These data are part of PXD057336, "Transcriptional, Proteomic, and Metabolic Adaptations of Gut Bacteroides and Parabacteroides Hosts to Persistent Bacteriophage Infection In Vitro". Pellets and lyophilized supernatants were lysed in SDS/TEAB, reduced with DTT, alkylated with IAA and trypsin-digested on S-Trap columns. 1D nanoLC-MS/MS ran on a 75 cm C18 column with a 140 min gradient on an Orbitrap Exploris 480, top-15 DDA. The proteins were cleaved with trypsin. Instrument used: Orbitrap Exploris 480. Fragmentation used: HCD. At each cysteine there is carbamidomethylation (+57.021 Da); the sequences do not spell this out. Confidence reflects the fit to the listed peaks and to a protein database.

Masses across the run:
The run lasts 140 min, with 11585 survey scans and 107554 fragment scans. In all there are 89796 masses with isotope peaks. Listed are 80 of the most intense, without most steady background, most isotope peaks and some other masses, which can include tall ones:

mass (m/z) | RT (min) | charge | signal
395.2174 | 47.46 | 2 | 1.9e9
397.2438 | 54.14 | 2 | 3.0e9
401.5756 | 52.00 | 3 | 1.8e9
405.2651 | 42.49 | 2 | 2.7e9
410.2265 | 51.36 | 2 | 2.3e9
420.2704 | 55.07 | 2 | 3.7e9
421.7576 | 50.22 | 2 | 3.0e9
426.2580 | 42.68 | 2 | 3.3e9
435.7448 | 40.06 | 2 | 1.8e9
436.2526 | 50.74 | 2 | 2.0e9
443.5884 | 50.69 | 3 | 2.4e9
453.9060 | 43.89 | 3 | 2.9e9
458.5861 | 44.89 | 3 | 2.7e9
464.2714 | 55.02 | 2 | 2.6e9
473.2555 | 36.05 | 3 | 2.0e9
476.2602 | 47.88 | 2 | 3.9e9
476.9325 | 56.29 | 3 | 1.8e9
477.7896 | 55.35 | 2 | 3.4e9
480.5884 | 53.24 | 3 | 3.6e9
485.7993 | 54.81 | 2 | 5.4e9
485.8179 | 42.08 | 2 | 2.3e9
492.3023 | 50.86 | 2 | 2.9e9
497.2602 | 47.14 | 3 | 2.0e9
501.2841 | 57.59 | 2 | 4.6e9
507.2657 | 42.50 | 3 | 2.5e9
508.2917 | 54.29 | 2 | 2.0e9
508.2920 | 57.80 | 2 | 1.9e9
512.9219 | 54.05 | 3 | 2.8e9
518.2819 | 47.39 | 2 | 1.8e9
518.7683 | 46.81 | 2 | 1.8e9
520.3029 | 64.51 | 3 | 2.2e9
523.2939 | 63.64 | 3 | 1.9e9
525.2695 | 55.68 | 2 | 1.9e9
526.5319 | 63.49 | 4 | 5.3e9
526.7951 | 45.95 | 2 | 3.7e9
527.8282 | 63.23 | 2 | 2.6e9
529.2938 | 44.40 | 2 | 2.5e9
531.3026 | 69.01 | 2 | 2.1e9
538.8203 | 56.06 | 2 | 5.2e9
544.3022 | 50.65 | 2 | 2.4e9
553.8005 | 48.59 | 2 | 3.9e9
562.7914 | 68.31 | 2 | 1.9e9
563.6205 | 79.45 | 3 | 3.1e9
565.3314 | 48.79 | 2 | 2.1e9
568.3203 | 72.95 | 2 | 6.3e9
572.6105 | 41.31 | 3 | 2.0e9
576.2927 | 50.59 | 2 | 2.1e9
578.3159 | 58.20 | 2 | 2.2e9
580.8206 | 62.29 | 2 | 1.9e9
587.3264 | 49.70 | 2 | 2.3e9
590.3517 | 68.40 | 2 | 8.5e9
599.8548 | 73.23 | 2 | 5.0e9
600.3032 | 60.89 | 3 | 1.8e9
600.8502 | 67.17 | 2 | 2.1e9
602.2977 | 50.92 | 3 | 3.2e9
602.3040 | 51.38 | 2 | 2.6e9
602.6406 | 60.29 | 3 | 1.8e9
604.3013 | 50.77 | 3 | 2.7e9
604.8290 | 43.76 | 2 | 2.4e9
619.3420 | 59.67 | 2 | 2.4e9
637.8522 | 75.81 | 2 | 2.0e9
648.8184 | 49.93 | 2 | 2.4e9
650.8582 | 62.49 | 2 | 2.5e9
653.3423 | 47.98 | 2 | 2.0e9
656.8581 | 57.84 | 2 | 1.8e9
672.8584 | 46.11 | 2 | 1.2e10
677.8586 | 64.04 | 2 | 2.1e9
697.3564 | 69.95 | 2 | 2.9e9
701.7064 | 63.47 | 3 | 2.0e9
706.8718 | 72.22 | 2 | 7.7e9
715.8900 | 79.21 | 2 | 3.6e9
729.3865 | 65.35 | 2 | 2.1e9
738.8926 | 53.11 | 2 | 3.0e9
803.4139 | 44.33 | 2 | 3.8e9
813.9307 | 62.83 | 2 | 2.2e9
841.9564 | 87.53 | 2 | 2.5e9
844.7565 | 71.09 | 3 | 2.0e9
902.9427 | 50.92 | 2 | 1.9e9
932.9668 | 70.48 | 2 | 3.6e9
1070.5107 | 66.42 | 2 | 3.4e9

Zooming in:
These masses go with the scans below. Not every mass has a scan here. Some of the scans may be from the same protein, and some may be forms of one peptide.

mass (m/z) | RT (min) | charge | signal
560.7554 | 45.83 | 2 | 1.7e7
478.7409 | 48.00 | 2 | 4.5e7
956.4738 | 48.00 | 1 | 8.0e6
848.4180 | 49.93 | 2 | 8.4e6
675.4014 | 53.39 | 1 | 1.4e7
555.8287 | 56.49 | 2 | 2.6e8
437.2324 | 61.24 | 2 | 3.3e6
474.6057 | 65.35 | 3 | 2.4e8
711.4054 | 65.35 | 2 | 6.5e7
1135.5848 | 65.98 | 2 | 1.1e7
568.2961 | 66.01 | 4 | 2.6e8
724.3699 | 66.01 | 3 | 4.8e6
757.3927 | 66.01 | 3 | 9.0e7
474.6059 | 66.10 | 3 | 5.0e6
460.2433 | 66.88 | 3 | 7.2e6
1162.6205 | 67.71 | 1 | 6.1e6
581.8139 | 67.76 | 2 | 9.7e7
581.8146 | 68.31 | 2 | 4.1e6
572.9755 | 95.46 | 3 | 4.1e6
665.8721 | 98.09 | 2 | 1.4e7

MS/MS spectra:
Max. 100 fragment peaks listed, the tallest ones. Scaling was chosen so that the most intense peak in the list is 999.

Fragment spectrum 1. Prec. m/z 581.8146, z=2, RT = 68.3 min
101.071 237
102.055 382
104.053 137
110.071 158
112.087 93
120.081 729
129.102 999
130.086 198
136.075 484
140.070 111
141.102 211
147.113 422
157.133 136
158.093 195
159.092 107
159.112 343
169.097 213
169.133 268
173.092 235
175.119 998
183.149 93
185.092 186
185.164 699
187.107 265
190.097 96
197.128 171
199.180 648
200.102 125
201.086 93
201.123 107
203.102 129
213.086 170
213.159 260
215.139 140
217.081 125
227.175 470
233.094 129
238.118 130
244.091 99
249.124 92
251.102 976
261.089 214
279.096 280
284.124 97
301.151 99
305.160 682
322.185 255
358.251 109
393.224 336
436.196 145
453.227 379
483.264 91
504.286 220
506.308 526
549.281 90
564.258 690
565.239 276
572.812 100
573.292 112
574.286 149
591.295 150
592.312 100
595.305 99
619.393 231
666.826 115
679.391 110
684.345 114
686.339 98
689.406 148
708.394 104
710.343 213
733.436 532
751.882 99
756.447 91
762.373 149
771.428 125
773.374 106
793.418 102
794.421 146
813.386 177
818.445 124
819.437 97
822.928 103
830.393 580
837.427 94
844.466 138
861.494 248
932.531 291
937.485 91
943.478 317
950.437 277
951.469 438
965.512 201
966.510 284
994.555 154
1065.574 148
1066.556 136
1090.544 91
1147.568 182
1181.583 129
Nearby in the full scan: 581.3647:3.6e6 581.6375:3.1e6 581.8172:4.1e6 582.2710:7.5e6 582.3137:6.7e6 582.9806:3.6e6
Marked peaks: 175.119 is y1+, 322.185 is y2+, 393.224 is y3+, 506.308 is y4+, 619.393 is y5+, 733.436 is y6+, 861.494 is y7+, 932.531 is y8+, 158.093 is y1-NH3+, 305.160 is y2-NH3+, 844.466 is y7-NH3+, 213.086 is b2-H2O+, 284.124 is b3-H2O+, 102.055 is a1+, 203.102 is a2+, 572.812 is precursor-H2O++, 301.151 is int TAQ, 101.071 is imm. Q, 112.087 is imm. R-NH3, 120.081 is imm. F
Candidate: ETAQNILAFR
Confidence: 0.99

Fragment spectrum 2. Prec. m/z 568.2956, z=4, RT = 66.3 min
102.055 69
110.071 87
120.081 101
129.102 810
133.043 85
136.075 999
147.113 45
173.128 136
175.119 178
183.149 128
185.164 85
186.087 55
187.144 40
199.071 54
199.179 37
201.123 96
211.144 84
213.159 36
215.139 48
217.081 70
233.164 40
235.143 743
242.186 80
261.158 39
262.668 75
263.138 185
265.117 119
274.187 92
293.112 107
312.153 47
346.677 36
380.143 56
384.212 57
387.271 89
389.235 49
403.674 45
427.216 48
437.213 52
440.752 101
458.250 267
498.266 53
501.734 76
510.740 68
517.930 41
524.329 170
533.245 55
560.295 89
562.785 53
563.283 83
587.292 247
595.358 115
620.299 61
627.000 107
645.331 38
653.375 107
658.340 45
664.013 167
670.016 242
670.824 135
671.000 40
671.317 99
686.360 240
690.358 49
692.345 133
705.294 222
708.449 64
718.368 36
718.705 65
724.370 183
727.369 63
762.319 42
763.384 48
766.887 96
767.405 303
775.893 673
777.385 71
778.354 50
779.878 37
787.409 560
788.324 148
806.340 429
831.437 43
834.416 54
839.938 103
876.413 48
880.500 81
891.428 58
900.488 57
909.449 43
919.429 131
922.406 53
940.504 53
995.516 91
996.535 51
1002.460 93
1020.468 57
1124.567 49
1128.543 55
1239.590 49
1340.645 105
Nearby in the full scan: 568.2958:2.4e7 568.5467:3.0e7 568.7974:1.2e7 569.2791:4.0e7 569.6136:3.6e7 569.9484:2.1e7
Marked peaks: 175.119 is y1+, 274.187 is y2+, 387.271 is y3+, 524.329 is y4+, 262.668 is y4++, 653.375 is y5+, 384.212 is y6++, 880.500 is y7+, 440.752 is y7++, 995.516 is y8+, 498.266 is y8++, 1124.567 is y9+, 562.785 is y9++, 1239.590 is y10+, 620.299 is y10++, 1340.645 is y11+, 670.824 is y11++, 727.369 is y12++, 775.893 is y13++, 839.938 is y14++, 560.295 is y14+++, 627.000 is y16+++, 670.016 is y17+++, 724.370 is y18+++, 263.138 is b2+, 718.368 is y12-H2O++, 766.887 is y13-H2O++, 235.143 is a2+, 173.128 is int SL-CO, 183.149 is int PL-CO, 185.164 is int IV-CO, 187.144 is int LT-CO, 199.071 is int ES-H2O, 201.123 is int SL, 211.144 is int PL, 213.159 is int IV, 215.139 is int LT, 217.081 is int ES, 242.186 is int LK, 265.117 is int YE-CO, 293.112 is int YE, 380.143 is int YES, 427.216 is int PLTD, 102.055 is imm. E, 110.071 is imm. H, 136.075 is imm. Y
Candidate: VYESLKPLTDEDLNEHIVR
Confidence: 0.99
Likely interfering peptide: RFNDGDTITVEPWR, 3+, precursor 569.28. Ions: 458.250 is y3+, 533.245 is b4+, 587.292 is y4+, 686.360 is y5+, 705.294 is b6+, 787.409 is y6+, 806.340 is b7+, 900.488 is y7+, 919.429 is b8+, 1020.468 is b9+

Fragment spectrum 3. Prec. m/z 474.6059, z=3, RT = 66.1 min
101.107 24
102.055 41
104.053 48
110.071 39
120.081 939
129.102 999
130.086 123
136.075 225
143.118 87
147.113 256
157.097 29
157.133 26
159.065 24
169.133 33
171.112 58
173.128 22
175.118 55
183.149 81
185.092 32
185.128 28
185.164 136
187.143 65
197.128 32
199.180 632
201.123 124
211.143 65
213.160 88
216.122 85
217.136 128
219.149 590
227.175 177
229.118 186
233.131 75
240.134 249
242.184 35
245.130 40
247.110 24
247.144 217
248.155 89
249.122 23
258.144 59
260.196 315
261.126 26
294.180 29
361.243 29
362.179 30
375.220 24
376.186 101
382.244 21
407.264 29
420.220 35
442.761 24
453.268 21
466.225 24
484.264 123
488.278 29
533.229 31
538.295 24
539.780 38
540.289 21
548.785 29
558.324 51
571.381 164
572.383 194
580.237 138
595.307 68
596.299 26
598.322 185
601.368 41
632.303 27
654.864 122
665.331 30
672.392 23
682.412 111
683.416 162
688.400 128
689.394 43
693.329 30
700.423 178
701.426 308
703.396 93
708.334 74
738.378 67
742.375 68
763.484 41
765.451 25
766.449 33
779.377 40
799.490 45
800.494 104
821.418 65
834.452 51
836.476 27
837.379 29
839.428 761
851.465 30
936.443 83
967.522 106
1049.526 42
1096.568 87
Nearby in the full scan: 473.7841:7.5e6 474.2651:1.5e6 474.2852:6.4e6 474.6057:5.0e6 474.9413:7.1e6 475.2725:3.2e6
Marked peaks: 147.113 is y1+, 260.196 is y2+, 375.220 is y3+, 595.307 is y5+, 742.375 is y6+, 839.428 is y7+, 420.220 is y7++, 967.522 is y8+, 484.264 is y8++, 1096.568 is y9+, 548.785 is y9++, 598.322 is y10++, 654.864 is y11++, 227.175 is b2+, 442.761 is b8++, 129.102 is y1-H2O+, 130.086 is y1-NH3+, 242.184 is y2-H2O+, 821.418 is y7-H2O+, 539.780 is y9-H2O++, 199.180 is a2+, 580.237 is int PFGYD, 101.107 is imm. K, 102.055 is imm. E, 120.081 is imm. F, 136.075 is imm. Y
Candidate: IIVEKPFGYDLK
Confidence: 0.99
Likely interfering peptide: FVEPLITK, 2+, precursor 473.78. Ions: 247.144 is b2+, 361.243 is y3+, 376.186 is b3+, 571.381 is y5+, 700.423 is y6+, 799.490 is y7+

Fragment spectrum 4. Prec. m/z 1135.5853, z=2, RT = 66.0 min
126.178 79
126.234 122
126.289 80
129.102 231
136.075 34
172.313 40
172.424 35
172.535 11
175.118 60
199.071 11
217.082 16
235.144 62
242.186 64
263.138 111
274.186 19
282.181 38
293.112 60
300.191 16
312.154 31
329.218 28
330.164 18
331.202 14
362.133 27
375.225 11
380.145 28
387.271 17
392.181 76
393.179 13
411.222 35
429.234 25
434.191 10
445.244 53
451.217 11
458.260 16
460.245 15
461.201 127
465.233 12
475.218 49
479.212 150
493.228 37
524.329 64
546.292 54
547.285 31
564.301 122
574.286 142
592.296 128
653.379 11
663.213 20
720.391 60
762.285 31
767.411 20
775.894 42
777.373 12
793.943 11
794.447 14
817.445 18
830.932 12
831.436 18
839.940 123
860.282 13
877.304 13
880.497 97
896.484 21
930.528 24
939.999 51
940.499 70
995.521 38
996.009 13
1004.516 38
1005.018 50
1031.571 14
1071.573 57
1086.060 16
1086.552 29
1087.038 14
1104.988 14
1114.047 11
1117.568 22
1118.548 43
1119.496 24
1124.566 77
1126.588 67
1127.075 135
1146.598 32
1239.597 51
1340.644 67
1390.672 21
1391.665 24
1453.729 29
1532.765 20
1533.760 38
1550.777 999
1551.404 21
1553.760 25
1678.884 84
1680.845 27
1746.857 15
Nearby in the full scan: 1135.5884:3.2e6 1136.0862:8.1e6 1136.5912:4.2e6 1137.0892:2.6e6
Same neutral mass as scan 2, at another charge and at about the same time. Shared peaks include that scan's y4+, y7+, y8+, y9+, y10+, y11+, y13++ and y14++.
Marked peaks: 175.118 is y1+, 274.186 is y2+, 387.271 is y3+, 524.329 is y4+, 767.411 is y6+, 880.497 is y7+, 995.521 is y8+, 1124.566 is y9+, 1239.597 is y10+, 1340.644 is y11+, 1453.729 is y12+, 1550.777 is y13+, 775.894 is y13++, 1678.884 is y14+, 839.940 is y14++, 896.484 is y15++, 939.999 is y16++, 1004.516 is y17++, 1086.060 is y18++, 263.138 is b2+, 392.181 is b3+, 479.212 is b4+, 592.296 is b5+, 720.391 is b6+, 817.445 is b7+, 930.528 is b8+, 1031.571 is b9+, 1146.598 is b10+, 1390.672 is b12+, 1532.765 is y13-H2O+, 1533.760 is y13-NH3+, 830.932 is y14-H2O++, 996.009 is y17-NH3++, 461.201 is b4-H2O+, 574.286 is b5-H2O+, 235.144 is a2+, 451.217 is a4+, 564.301 is a5+, 1126.588 is precursor-H2O++, 1127.075 is precursor-NH3++, 199.071 is int ES-H2O, 217.082 is int ES, 242.186 is int LK, 293.112 is int YE, 312.154 is int ESL-H2O, 329.218 is int SLK, 330.164 is int ESL, 362.133 is int YES-H2O, 380.145 is int YES, 458.260 is int ESLK, 493.228 is int YESL, 136.075 is imm. Y, 831.436 is y14-H2O++ iso1, 940.499 is y16++ iso1, 1005.018 is y17++ iso1, 1086.552 is y18++ iso1, 1391.665 is b12+ iso1
Candidate: VYESLKPLTDEDLNEHIVR
Confidence: 0.99

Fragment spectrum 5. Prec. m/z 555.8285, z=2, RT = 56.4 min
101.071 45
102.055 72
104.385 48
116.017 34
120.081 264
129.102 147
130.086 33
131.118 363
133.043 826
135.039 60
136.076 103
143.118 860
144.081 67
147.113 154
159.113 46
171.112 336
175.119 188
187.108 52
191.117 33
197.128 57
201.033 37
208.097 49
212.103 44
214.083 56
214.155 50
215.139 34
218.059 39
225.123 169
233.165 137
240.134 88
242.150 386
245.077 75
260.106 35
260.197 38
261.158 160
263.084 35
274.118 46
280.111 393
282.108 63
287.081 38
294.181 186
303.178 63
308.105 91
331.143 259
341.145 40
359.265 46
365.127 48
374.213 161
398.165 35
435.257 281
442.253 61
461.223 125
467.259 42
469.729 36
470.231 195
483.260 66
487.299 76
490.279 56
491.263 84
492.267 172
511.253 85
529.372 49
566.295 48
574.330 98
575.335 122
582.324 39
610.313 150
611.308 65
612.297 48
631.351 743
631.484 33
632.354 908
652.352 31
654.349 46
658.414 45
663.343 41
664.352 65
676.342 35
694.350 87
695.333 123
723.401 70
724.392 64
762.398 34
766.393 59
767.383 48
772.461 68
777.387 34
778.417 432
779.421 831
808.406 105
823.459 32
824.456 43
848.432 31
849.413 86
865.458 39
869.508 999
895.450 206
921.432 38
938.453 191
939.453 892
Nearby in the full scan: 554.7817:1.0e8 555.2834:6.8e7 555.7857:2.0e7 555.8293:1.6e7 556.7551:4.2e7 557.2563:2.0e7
Marked peaks: 147.113 is y1+, 260.197 is y2+, 359.265 is y3+, 529.372 is y5+, 658.414 is y6+, 772.461 is y7+, 869.508 is y8+, 435.257 is y8++, 242.150 is b2+, 129.102 is y1-H2O+, 130.086 is y1-NH3+, 490.279 is y9-H2O++, 225.123 is b2-NH3+, 214.155 is a2+, 101.071 is imm. Q, 102.055 is imm. E
Candidate: LQPNEGIVLK
Confidence: 0.99
Likely interfering peptide: AVCFGSLAQR, 2+, precursor 554.78. Ions: 171.112 is b2+, 175.119 is y1+, 303.178 is y2+, 331.143 is b3+, 374.213 is y3+, 487.299 is y4+, 574.330 is y5+, 631.351 is y6+, 778.417 is y7+, 938.453 is y8+

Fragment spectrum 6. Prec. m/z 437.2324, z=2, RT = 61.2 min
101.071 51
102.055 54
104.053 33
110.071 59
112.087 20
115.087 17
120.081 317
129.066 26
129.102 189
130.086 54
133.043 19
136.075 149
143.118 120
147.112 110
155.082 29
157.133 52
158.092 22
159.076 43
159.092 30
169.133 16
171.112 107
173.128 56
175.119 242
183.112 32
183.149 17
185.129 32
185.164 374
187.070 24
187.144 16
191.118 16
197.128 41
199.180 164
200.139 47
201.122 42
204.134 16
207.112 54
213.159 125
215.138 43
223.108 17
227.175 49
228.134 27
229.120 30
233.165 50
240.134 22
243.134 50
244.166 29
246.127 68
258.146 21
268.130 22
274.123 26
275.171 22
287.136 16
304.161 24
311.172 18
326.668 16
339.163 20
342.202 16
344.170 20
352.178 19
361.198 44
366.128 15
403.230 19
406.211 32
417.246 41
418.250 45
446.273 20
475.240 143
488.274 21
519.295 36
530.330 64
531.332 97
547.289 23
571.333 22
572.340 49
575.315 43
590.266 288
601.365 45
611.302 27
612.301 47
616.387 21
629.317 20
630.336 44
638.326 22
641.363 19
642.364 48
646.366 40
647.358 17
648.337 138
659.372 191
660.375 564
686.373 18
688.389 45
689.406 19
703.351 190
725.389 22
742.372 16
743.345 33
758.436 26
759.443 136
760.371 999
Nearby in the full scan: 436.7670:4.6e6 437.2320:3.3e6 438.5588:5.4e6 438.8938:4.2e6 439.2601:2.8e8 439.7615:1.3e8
Marked peaks: 175.119 is y1+, 361.198 is y2+, 475.240 is y3+, 590.266 is y4+, 703.351 is y5+, 352.178 is y5++, 760.371 is y6+, 171.112 is b2+, 158.092 is y1-NH3+, 344.170 is y2-NH3+, 743.345 is y6-NH3+, 143.118 is a2+, 112.087 is imm. R-NH3, 159.092 is imm. W
Candidate: IGIDNWR
Confidence: 0.99
Likely interfering peptide: LVEIIER, 2+, precursor 436.27. Ions: 213.159 is b2+, 304.161 is y2+, 342.202 is b3+, 417.246 is y3+, 530.330 is y4+, 659.372 is y5+, 758.436 is y6+

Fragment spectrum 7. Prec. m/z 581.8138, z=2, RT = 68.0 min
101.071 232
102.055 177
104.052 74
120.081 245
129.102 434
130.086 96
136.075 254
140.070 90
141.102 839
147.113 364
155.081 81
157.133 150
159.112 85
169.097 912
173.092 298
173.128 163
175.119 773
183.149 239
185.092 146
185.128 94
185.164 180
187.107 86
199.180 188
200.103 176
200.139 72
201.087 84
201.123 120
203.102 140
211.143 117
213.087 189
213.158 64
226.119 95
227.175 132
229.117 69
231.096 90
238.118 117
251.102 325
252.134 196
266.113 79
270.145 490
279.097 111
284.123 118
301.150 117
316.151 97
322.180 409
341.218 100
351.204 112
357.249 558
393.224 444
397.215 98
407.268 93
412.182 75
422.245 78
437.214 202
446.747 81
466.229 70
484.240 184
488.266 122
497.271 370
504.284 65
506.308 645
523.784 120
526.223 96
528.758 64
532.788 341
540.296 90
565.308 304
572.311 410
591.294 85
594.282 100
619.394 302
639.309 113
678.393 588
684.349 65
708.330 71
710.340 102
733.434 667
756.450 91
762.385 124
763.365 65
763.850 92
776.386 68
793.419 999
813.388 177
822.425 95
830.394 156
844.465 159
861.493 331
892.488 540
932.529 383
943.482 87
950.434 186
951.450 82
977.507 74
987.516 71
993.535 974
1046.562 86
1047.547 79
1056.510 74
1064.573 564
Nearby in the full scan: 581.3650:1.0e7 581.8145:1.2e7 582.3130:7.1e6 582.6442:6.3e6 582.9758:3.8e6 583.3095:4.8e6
The same precursor as scan 1 and at about the same time. The peaks in common include that scan's y1+, y3+, y4+, y5+, y6+, y7+ and y8+.
Marked peaks: 175.119 is y1+, 393.224 is y3+, 506.308 is y4+, 619.394 is y5+, 733.434 is y6+, 861.493 is y7+, 932.529 is y8+, 231.096 is b2+, 844.465 is y7-NH3+, 213.087 is b2-H2O+, 284.123 is b3-H2O+, 412.182 is b4-H2O+, 526.223 is b5-H2O+, 639.309 is b6-H2O+, 102.055 is a1+, 203.102 is a2+, 301.150 is int TAQ, 341.218 is int NIL, 101.071 is imm. Q, 120.081 is imm. F
Candidate: ETAQNILAFR
Confidence: 0.99

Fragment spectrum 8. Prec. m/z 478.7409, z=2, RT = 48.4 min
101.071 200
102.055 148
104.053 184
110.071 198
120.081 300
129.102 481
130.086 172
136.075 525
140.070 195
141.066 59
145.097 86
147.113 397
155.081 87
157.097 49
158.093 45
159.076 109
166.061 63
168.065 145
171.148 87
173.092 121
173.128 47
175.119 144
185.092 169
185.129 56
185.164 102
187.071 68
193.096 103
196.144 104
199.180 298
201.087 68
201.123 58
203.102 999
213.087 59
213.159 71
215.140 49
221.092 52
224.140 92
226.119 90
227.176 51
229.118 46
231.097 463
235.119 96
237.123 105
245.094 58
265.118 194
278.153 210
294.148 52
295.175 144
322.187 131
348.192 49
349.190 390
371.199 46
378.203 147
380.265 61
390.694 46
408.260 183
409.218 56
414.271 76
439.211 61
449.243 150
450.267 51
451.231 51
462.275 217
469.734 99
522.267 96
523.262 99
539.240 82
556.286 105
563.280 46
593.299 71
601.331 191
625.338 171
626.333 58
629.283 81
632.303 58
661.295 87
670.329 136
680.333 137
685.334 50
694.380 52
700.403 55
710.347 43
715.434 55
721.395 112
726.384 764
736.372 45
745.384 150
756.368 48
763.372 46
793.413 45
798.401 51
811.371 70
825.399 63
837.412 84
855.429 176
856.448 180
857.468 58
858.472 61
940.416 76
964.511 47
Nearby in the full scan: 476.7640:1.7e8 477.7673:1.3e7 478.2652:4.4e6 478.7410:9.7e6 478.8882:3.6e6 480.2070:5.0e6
Marked peaks: 147.113 is y1+, 278.153 is y2+, 349.190 is y3+, 462.275 is y4+, 625.338 is y5+, 726.384 is y6+, 855.429 is y7+, 231.097 is b2+, 129.102 is y1-H2O+, 130.086 is y1-NH3+, 837.412 is y7-H2O+, 213.087 is b2-H2O+, 203.102 is a2+, 469.734 is precursor-H2O++, 348.192 is int YIA, 378.203 is int TYI, 102.055 is imm. E, 104.053 is imm. M, 136.075 is imm. Y
Candidate: TETYIAMK
Confidence: 0.99

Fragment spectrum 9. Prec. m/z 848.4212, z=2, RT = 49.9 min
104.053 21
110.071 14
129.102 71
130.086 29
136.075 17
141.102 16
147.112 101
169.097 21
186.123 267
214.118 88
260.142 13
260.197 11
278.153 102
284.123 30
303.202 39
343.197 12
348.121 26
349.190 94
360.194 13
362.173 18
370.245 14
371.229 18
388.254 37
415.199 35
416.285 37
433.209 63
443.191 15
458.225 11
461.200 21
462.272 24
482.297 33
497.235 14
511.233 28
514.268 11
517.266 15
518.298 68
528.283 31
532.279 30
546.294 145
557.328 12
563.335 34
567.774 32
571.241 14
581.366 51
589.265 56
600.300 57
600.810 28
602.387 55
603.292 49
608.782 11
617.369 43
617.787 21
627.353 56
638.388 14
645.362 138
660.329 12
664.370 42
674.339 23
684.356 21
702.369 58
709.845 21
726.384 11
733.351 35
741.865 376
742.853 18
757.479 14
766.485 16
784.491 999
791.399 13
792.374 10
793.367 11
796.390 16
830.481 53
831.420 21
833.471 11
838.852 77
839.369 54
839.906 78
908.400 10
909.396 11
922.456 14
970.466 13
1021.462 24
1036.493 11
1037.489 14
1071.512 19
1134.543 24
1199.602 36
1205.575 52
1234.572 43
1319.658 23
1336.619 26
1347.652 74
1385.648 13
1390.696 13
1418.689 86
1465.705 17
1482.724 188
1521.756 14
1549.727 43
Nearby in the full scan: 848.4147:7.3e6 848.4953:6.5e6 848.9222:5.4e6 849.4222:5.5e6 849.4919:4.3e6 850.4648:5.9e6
Relative to scan 8, the neutral mass is about 739.36 Da heavier. Shared peaks include that scan's y1+, y2+, y3+, y4+ and y6+. Shifted by that mass: that scan's b2+ to 970.466 (b9+ here).
Marked peaks: 147.112 is y1+, 278.153 is y2+, 349.190 is y3+, 462.272 is y4+, 726.384 is y6+, 1199.602 is y10+, 1482.724 is y13+, 741.865 is y13++, 791.399 is y14++, 214.118 is b2+, 497.235 is b5+, 970.466 is b9+, 1071.512 is b10+, 1234.572 is b11+, 617.787 is b11++, 1347.652 is b12+, 1418.689 is b13+, 709.845 is b13++, 1549.727 is b14+, 129.102 is y1-H2O+, 130.086 is y1-NH3+, 260.142 is y2-H2O+, 1465.705 is y13-NH3+, 733.351 is y13-NH3++, 362.173 is b7-NH3++, 608.782 is b11-H2O++, 186.123 is a2+, 1319.658 is a12+, 1390.696 is a13+, 839.906 is precursor-NH3++, 284.123 is int PAD, 104.053 is imm. M, 136.075 is imm. Y
Candidate: NVPADSRTETYIAMK
Confidence: 0.99

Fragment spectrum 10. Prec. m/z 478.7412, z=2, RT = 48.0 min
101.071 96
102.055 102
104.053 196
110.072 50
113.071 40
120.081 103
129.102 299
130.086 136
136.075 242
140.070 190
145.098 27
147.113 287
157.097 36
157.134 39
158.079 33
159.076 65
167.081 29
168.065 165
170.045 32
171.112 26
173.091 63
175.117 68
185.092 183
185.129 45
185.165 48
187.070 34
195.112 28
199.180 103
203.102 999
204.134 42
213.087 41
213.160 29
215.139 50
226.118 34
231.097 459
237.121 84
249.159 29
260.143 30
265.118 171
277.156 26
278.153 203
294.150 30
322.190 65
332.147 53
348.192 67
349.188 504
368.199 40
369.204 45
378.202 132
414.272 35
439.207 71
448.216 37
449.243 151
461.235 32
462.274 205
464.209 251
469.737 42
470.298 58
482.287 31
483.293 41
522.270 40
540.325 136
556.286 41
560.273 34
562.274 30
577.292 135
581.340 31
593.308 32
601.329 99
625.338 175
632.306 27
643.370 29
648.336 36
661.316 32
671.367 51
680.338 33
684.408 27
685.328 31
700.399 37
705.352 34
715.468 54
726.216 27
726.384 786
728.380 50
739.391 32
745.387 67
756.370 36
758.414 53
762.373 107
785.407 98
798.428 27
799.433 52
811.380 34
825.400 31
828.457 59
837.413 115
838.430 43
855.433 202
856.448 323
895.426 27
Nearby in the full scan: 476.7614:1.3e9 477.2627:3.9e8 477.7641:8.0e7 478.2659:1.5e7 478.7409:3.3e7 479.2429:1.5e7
Same precursor as scan 8 and at about the same time. The peaks in common include that scan's b2+, y1+, y2+, y3+, y4+, y5+, y6+ and y7+.
Marked peaks: 147.113 is y1+, 278.153 is y2+, 349.188 is y3+, 462.274 is y4+, 625.338 is y5+, 726.384 is y6+, 855.433 is y7+, 231.097 is b2+, 332.147 is b3+, 129.102 is y1-H2O+, 130.086 is y1-NH3+, 260.143 is y2-H2O+, 837.413 is y7-H2O+, 213.087 is b2-H2O+, 661.316 is b6-H2O+, 203.102 is a2+, 469.737 is precursor-H2O++, 157.134 is int IA-CO, 185.129 is int IA, 237.121 is int TY-CO, 249.159 is int YI-CO, 265.118 is int TY, 277.156 is int YI, 348.192 is int YIA, 378.202 is int TYI, 102.055 is imm. E, 104.053 is imm. M, 136.075 is imm. Y
Candidate: TETYIAMK
Confidence: 0.99
Likely interfering peptide: NRVIGMGGALDSSR, 3+, precursor 478.25. Ions: 175.117 is y1+, 464.209 is y4+, 540.325 is b5+, 577.292 is y5+, 671.367 is b6+, 705.352 is y7+, 762.373 is y8+, 785.407 is b8+, 856.448 is b9+

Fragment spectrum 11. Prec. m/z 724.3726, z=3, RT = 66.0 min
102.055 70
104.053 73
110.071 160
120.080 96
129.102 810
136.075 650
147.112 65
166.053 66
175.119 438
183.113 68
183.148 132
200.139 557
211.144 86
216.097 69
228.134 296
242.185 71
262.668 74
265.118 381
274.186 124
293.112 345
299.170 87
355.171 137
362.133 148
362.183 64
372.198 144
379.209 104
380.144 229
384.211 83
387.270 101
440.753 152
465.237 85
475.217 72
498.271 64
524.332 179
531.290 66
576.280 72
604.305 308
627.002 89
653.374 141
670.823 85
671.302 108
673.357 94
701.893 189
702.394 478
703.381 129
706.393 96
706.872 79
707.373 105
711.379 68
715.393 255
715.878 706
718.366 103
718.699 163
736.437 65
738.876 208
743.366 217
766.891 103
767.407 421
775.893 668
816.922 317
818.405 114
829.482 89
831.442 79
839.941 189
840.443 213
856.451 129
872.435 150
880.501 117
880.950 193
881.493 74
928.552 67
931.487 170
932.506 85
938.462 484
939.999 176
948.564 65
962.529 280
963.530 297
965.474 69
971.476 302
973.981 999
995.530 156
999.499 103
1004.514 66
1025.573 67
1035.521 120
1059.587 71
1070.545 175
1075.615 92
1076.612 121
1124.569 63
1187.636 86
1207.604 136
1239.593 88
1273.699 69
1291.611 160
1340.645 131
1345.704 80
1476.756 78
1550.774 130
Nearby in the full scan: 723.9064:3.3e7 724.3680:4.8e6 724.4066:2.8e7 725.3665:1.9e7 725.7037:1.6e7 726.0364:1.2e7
Compared with scan 2, this peptide measures about 99.06 Da lighter. The two peak together, so the shorter may have broken off the longer in the ion source. Shared peaks include scan 2's y8++, y9+, y10+, y11+, y11++, y13++, y14++ and y16+++.
Marked peaks: 175.119 is y1+, 274.186 is y2+, 387.270 is y3+, 524.332 is y4+, 262.668 is y4++, 653.374 is y5+, 767.407 is y6+, 384.211 is y6++, 880.501 is y7+, 440.753 is y7++, 995.530 is y8+, 498.271 is y8++, 1124.569 is y9+, 1239.593 is y10+, 1340.645 is y11+, 670.823 is y11++, 1550.774 is y13+, 775.893 is y13++, 839.941 is y14++, 939.999 is y16++, 627.002 is y16+++, 1004.514 is y17++, 293.112 is b2+, 380.144 is b3+, 932.506 is b8+, 1291.611 is b11+, 766.891 is y13-H2O++, 931.487 is y16-NH3++, 362.133 is b3-H2O+, 475.217 is b4-H2O+, 265.118 is a2+, 718.699 is precursor-NH3+++, 102.055 is imm. E, 110.071 is imm. H, 136.075 is imm. Y, 840.443 is y14++ iso1
Candidate: YESLKPLTDEDLNEHIVR
Confidence: 0.99

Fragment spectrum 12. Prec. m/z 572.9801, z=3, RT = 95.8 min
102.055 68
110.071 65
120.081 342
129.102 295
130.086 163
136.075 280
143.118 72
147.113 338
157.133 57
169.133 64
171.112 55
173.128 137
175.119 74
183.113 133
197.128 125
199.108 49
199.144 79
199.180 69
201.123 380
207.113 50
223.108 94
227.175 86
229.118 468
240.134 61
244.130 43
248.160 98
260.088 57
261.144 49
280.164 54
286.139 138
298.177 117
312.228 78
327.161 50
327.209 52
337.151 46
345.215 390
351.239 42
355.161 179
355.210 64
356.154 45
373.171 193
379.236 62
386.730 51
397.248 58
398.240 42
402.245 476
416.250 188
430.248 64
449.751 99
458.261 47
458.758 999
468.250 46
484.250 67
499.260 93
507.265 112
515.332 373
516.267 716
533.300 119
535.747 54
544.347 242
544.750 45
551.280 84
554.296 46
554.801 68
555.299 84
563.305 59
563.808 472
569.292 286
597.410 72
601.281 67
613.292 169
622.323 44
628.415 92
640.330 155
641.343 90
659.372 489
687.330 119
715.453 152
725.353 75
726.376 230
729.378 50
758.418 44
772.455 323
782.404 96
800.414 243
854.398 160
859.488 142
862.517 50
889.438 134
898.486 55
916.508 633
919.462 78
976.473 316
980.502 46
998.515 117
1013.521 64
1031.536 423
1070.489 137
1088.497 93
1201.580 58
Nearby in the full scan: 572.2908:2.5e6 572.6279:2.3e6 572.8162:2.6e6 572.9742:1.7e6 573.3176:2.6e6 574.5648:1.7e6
Marked peaks: 175.119 is y1+, 402.245 is y4+, 515.332 is y5+, 628.415 is y6+, 715.453 is y7+, 862.517 is y8+, 499.260 is b4+, 725.353 is b6+, 854.398 is b7+, 1088.497 is b9+, 544.750 is b9++, 1201.580 is b10+, 1070.489 is b9-H2O+, 535.747 is b9-H2O++, 102.055 is imm. E, 120.081 is imm. F
Candidate: DNRLPEEFSILGIGR with an M+1 precursor
Confidence: 0.90

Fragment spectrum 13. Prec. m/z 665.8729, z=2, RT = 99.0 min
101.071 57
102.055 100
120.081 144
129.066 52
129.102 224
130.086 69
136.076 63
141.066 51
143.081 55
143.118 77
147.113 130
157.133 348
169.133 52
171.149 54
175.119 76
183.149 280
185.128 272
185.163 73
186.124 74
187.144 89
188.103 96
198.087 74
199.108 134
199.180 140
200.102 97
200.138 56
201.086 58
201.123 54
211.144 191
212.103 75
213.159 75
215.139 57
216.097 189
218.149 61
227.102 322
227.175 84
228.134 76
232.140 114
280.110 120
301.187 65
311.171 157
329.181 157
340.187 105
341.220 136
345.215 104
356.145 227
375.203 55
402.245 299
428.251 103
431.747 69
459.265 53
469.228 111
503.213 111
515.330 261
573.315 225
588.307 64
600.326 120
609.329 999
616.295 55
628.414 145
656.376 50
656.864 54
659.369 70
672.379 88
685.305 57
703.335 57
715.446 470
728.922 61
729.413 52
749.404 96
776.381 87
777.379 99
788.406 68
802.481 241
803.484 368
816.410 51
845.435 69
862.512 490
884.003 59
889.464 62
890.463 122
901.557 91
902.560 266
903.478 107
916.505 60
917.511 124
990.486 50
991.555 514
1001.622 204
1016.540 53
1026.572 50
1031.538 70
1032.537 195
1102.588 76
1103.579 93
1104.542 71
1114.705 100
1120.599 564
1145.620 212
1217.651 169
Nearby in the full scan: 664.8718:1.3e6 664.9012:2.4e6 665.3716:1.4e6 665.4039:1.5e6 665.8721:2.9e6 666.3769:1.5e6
Marked peaks: 175.119 is y1+, 232.140 is y2+, 402.245 is y4+, 515.330 is y5+, 628.414 is y6+, 715.446 is y7+, 862.512 is y8+, 991.555 is y9+, 1120.599 is y10+, 1217.651 is y11+, 609.329 is y11++, 211.144 is b2+, 340.187 is b3+, 469.228 is b4+, 616.295 is b5+, 703.335 is b6+, 816.410 is b7+, 1102.588 is y10-H2O+, 1103.579 is y10-NH3+, 600.326 is y11-H2O++, 183.149 is a2+, 656.864 is precursor-H2O++, 228.134 is int GIG, 341.220 is int LGIG, 356.145 is int PEE, 503.213 is int PEEF, 102.055 is imm. E, 120.081 is imm. F
Candidate: LPEEFSILGIGR
Confidence: 0.99

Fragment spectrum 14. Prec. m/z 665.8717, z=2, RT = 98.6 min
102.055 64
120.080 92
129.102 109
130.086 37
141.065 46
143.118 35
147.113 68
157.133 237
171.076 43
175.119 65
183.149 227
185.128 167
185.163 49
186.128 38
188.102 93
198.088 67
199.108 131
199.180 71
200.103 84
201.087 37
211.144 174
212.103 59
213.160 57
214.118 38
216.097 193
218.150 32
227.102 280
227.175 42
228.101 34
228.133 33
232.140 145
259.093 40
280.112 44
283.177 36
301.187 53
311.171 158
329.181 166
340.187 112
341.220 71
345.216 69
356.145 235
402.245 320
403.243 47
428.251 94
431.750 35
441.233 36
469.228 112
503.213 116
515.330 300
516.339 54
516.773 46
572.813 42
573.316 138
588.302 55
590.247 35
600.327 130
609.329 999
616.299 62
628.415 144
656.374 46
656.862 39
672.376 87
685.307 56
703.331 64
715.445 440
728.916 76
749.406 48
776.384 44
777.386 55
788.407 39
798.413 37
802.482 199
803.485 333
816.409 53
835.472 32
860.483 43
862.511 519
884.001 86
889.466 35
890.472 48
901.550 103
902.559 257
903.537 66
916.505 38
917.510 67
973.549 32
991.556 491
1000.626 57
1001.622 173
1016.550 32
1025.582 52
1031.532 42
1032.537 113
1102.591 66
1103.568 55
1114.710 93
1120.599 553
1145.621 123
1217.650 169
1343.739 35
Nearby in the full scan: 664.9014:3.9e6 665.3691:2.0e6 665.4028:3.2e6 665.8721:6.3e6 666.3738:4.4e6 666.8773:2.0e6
Same precursor as scan 13 and at about the same time. The peaks in common include scan 13's y5+, y6+, y7+, y8+, y9+, y10+, y11+ and y11++.
Marked peaks: 175.119 is y1+, 232.140 is y2+, 402.245 is y4+, 515.330 is y5+, 628.415 is y6+, 715.445 is y7+, 862.511 is y8+, 991.556 is y9+, 1120.599 is y10+, 1217.650 is y11+, 609.329 is y11++, 211.144 is b2+, 340.187 is b3+, 469.228 is b4+, 616.299 is b5+, 703.331 is b6+, 816.409 is b7+, 973.549 is y9-H2O+, 1102.591 is y10-H2O+, 1103.568 is y10-NH3+, 600.327 is y11-H2O++, 183.149 is a2+, 441.233 is a4+, 588.302 is a5+, 656.862 is precursor-H2O++, 199.108 is int PE-CO, 199.180 is int IL-CO, 227.102 is int PE, 227.175 is int IL, 228.133 is int GIG, 259.093 is int EE, 341.220 is int LGIG, 356.145 is int PEE, 503.213 is int PEEF, 590.247 is int PEEFS, 102.055 is imm. E, 120.080 is imm. F
Candidate: LPEEFSILGIGR
Confidence: 0.99
Likely interfering peptide: NTLVVPINFLAK, 2+, precursor 664.90. Ions: 147.113 is y1+, 216.097 is b2+, 218.150 is y2+, 329.181 is b3+, 428.251 is b4+, 802.482 is y7+, 901.550 is y8+

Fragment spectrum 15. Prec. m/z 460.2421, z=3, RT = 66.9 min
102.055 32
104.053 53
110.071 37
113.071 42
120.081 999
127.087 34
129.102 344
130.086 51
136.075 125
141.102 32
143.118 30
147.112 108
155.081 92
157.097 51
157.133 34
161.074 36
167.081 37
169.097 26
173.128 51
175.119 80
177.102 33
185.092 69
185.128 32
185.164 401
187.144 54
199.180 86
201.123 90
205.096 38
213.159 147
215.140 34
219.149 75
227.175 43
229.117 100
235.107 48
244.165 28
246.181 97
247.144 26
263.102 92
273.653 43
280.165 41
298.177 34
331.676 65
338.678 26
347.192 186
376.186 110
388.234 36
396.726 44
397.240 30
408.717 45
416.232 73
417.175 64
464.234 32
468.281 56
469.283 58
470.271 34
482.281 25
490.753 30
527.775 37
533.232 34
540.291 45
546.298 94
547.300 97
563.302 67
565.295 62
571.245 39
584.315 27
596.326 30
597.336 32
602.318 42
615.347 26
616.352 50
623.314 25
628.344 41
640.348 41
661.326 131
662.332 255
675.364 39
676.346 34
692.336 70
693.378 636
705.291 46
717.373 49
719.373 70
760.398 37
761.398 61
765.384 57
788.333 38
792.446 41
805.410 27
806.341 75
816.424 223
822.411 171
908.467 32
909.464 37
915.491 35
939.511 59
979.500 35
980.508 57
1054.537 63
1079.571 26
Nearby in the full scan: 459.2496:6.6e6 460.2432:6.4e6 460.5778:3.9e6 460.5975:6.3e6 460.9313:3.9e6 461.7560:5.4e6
Marked peaks: 147.112 is y1+, 246.181 is y2+, 565.295 is y5+, 331.676 is y6++, 719.373 is y7+, 816.424 is y8+, 408.717 is y8++, 915.491 is y9+, 205.096 is b2+, 464.234 is b4+, 563.302 is b5+, 717.373 is b7+, 129.102 is y1-H2O+, 130.086 is y1-NH3+, 177.102 is a2+, 416.232 is int GMKV, 417.175 is int PGFD, 104.053 is imm. M, 120.081 is imm. F
Candidate: FGMKVPGPGFDVK
Confidence: 0.99
Likely interfering peptide: VIIDFVPNHVAR, 3+, precursor 460.60. Ions: 175.119 is y1+, 213.159 is b2+, 482.281 is y4+, 596.326 is y5+, 693.378 is y6+, 792.446 is y7+, 939.511 is y8+, 1054.537 is y9+

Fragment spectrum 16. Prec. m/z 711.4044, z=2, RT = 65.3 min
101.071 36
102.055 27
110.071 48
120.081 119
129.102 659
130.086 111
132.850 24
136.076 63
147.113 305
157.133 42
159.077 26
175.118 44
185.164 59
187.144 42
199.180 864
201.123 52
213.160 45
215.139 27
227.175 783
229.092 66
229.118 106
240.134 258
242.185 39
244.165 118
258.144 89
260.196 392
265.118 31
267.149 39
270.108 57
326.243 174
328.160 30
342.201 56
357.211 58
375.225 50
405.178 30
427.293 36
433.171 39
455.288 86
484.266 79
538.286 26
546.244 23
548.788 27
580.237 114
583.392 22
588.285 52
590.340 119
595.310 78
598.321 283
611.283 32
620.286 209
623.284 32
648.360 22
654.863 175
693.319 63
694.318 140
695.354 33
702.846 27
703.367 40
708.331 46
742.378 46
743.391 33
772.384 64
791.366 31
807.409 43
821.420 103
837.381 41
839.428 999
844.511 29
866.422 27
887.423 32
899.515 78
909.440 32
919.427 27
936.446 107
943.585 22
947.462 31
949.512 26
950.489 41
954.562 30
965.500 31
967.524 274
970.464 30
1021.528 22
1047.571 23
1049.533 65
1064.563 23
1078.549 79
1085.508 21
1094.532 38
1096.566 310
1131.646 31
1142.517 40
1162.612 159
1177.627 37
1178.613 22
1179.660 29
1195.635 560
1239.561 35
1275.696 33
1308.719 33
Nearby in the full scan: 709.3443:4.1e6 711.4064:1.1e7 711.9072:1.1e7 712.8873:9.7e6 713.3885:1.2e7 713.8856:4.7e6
Same neutral mass as scan 3, at another charge. Recurring here: that scan's y6+, y7+, y8+, y8++, y9+, y9++, y10++ and y11++.
Marked peaks: 147.113 is y1+, 260.196 is y2+, 375.225 is y3+, 538.286 is y4+, 595.310 is y5+, 742.378 is y6+, 839.428 is y7+, 967.524 is y8+, 484.266 is y8++, 1096.566 is y9+, 548.788 is y9++, 1195.635 is y10+, 598.321 is y10++, 1308.719 is y11+, 654.863 is y11++, 227.175 is b2+, 326.243 is b3+, 455.288 is b4+, 1162.612 is b10+, 1275.696 is b11+, 129.102 is y1-H2O+, 130.086 is y1-NH3+, 242.185 is y2-H2O+, 357.211 is y3-H2O+, 821.420 is y7-H2O+, 949.512 is y8-H2O+, 950.489 is y8-NH3+, 1078.549 is y9-H2O+, 1177.627 is y10-H2O+, 1178.613 is y10-NH3+, 199.180 is a2+, 427.293 is a4+, 185.164 is int IV-CO, 201.123 is int VE-CO, 213.160 is int IV, 229.118 is int VE, 240.134 is int EK-H2O, 258.144 is int EK, 342.201 is int IVE, 580.237 is int PFGYD, 693.319 is int PFGYDL, 102.055 is imm. E, 120.081 is imm. F, 136.076 is imm. Y
Candidate: IIVEKPFGYDLK
Confidence: 0.99

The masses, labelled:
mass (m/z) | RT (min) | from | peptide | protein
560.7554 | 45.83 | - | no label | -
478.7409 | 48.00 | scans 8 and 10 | TETYIAMK | zwf
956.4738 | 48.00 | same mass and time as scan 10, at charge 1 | TETYIAMK | zwf
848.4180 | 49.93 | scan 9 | NVPADSRTETYIAMK | zwf
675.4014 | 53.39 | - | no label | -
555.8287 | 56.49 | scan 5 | LQPNEGIVLK | zwf
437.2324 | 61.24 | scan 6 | IGIDNWR | zwf
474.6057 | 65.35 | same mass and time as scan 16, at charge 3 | IIVEKPFGYDLK | zwf
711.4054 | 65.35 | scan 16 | IIVEKPFGYDLK | zwf
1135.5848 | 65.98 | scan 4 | VYESLKPLTDEDLNEHIVR | zwf
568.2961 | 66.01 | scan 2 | VYESLKPLTDEDLNEHIVR | zwf
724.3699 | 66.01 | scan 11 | YESLKPLTDEDLNEHIVR | zwf
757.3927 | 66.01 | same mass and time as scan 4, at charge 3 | VYESLKPLTDEDLNEHIVR | zwf
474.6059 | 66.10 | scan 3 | IIVEKPFGYDLK | zwf
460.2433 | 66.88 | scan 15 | FGMKVPGPGFDVK | zwf
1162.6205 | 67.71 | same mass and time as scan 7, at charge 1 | ETAQNILAFR | zwf
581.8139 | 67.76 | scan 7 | ETAQNILAFR | zwf
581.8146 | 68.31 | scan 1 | ETAQNILAFR | zwf
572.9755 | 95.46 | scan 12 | DNRLPEEFSILGIGR with an M+1 precursor | zwf
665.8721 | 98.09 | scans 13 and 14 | LPEEFSILGIGR | zwf

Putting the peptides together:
- Scans 1, 2, 3, 4, 5, 6, 7, 8, 9, 10, 11, 12, 13, 14, 15 and 16: 11 peptides of Glucose-6-phosphate 1-dehydrogenase (zwf, A0A412XR43, Bacteroides intestinalis). These scans cover residues 30-44, 140-151, 179-188, 264-282, 299-320 and 370-392 of its 495 residues.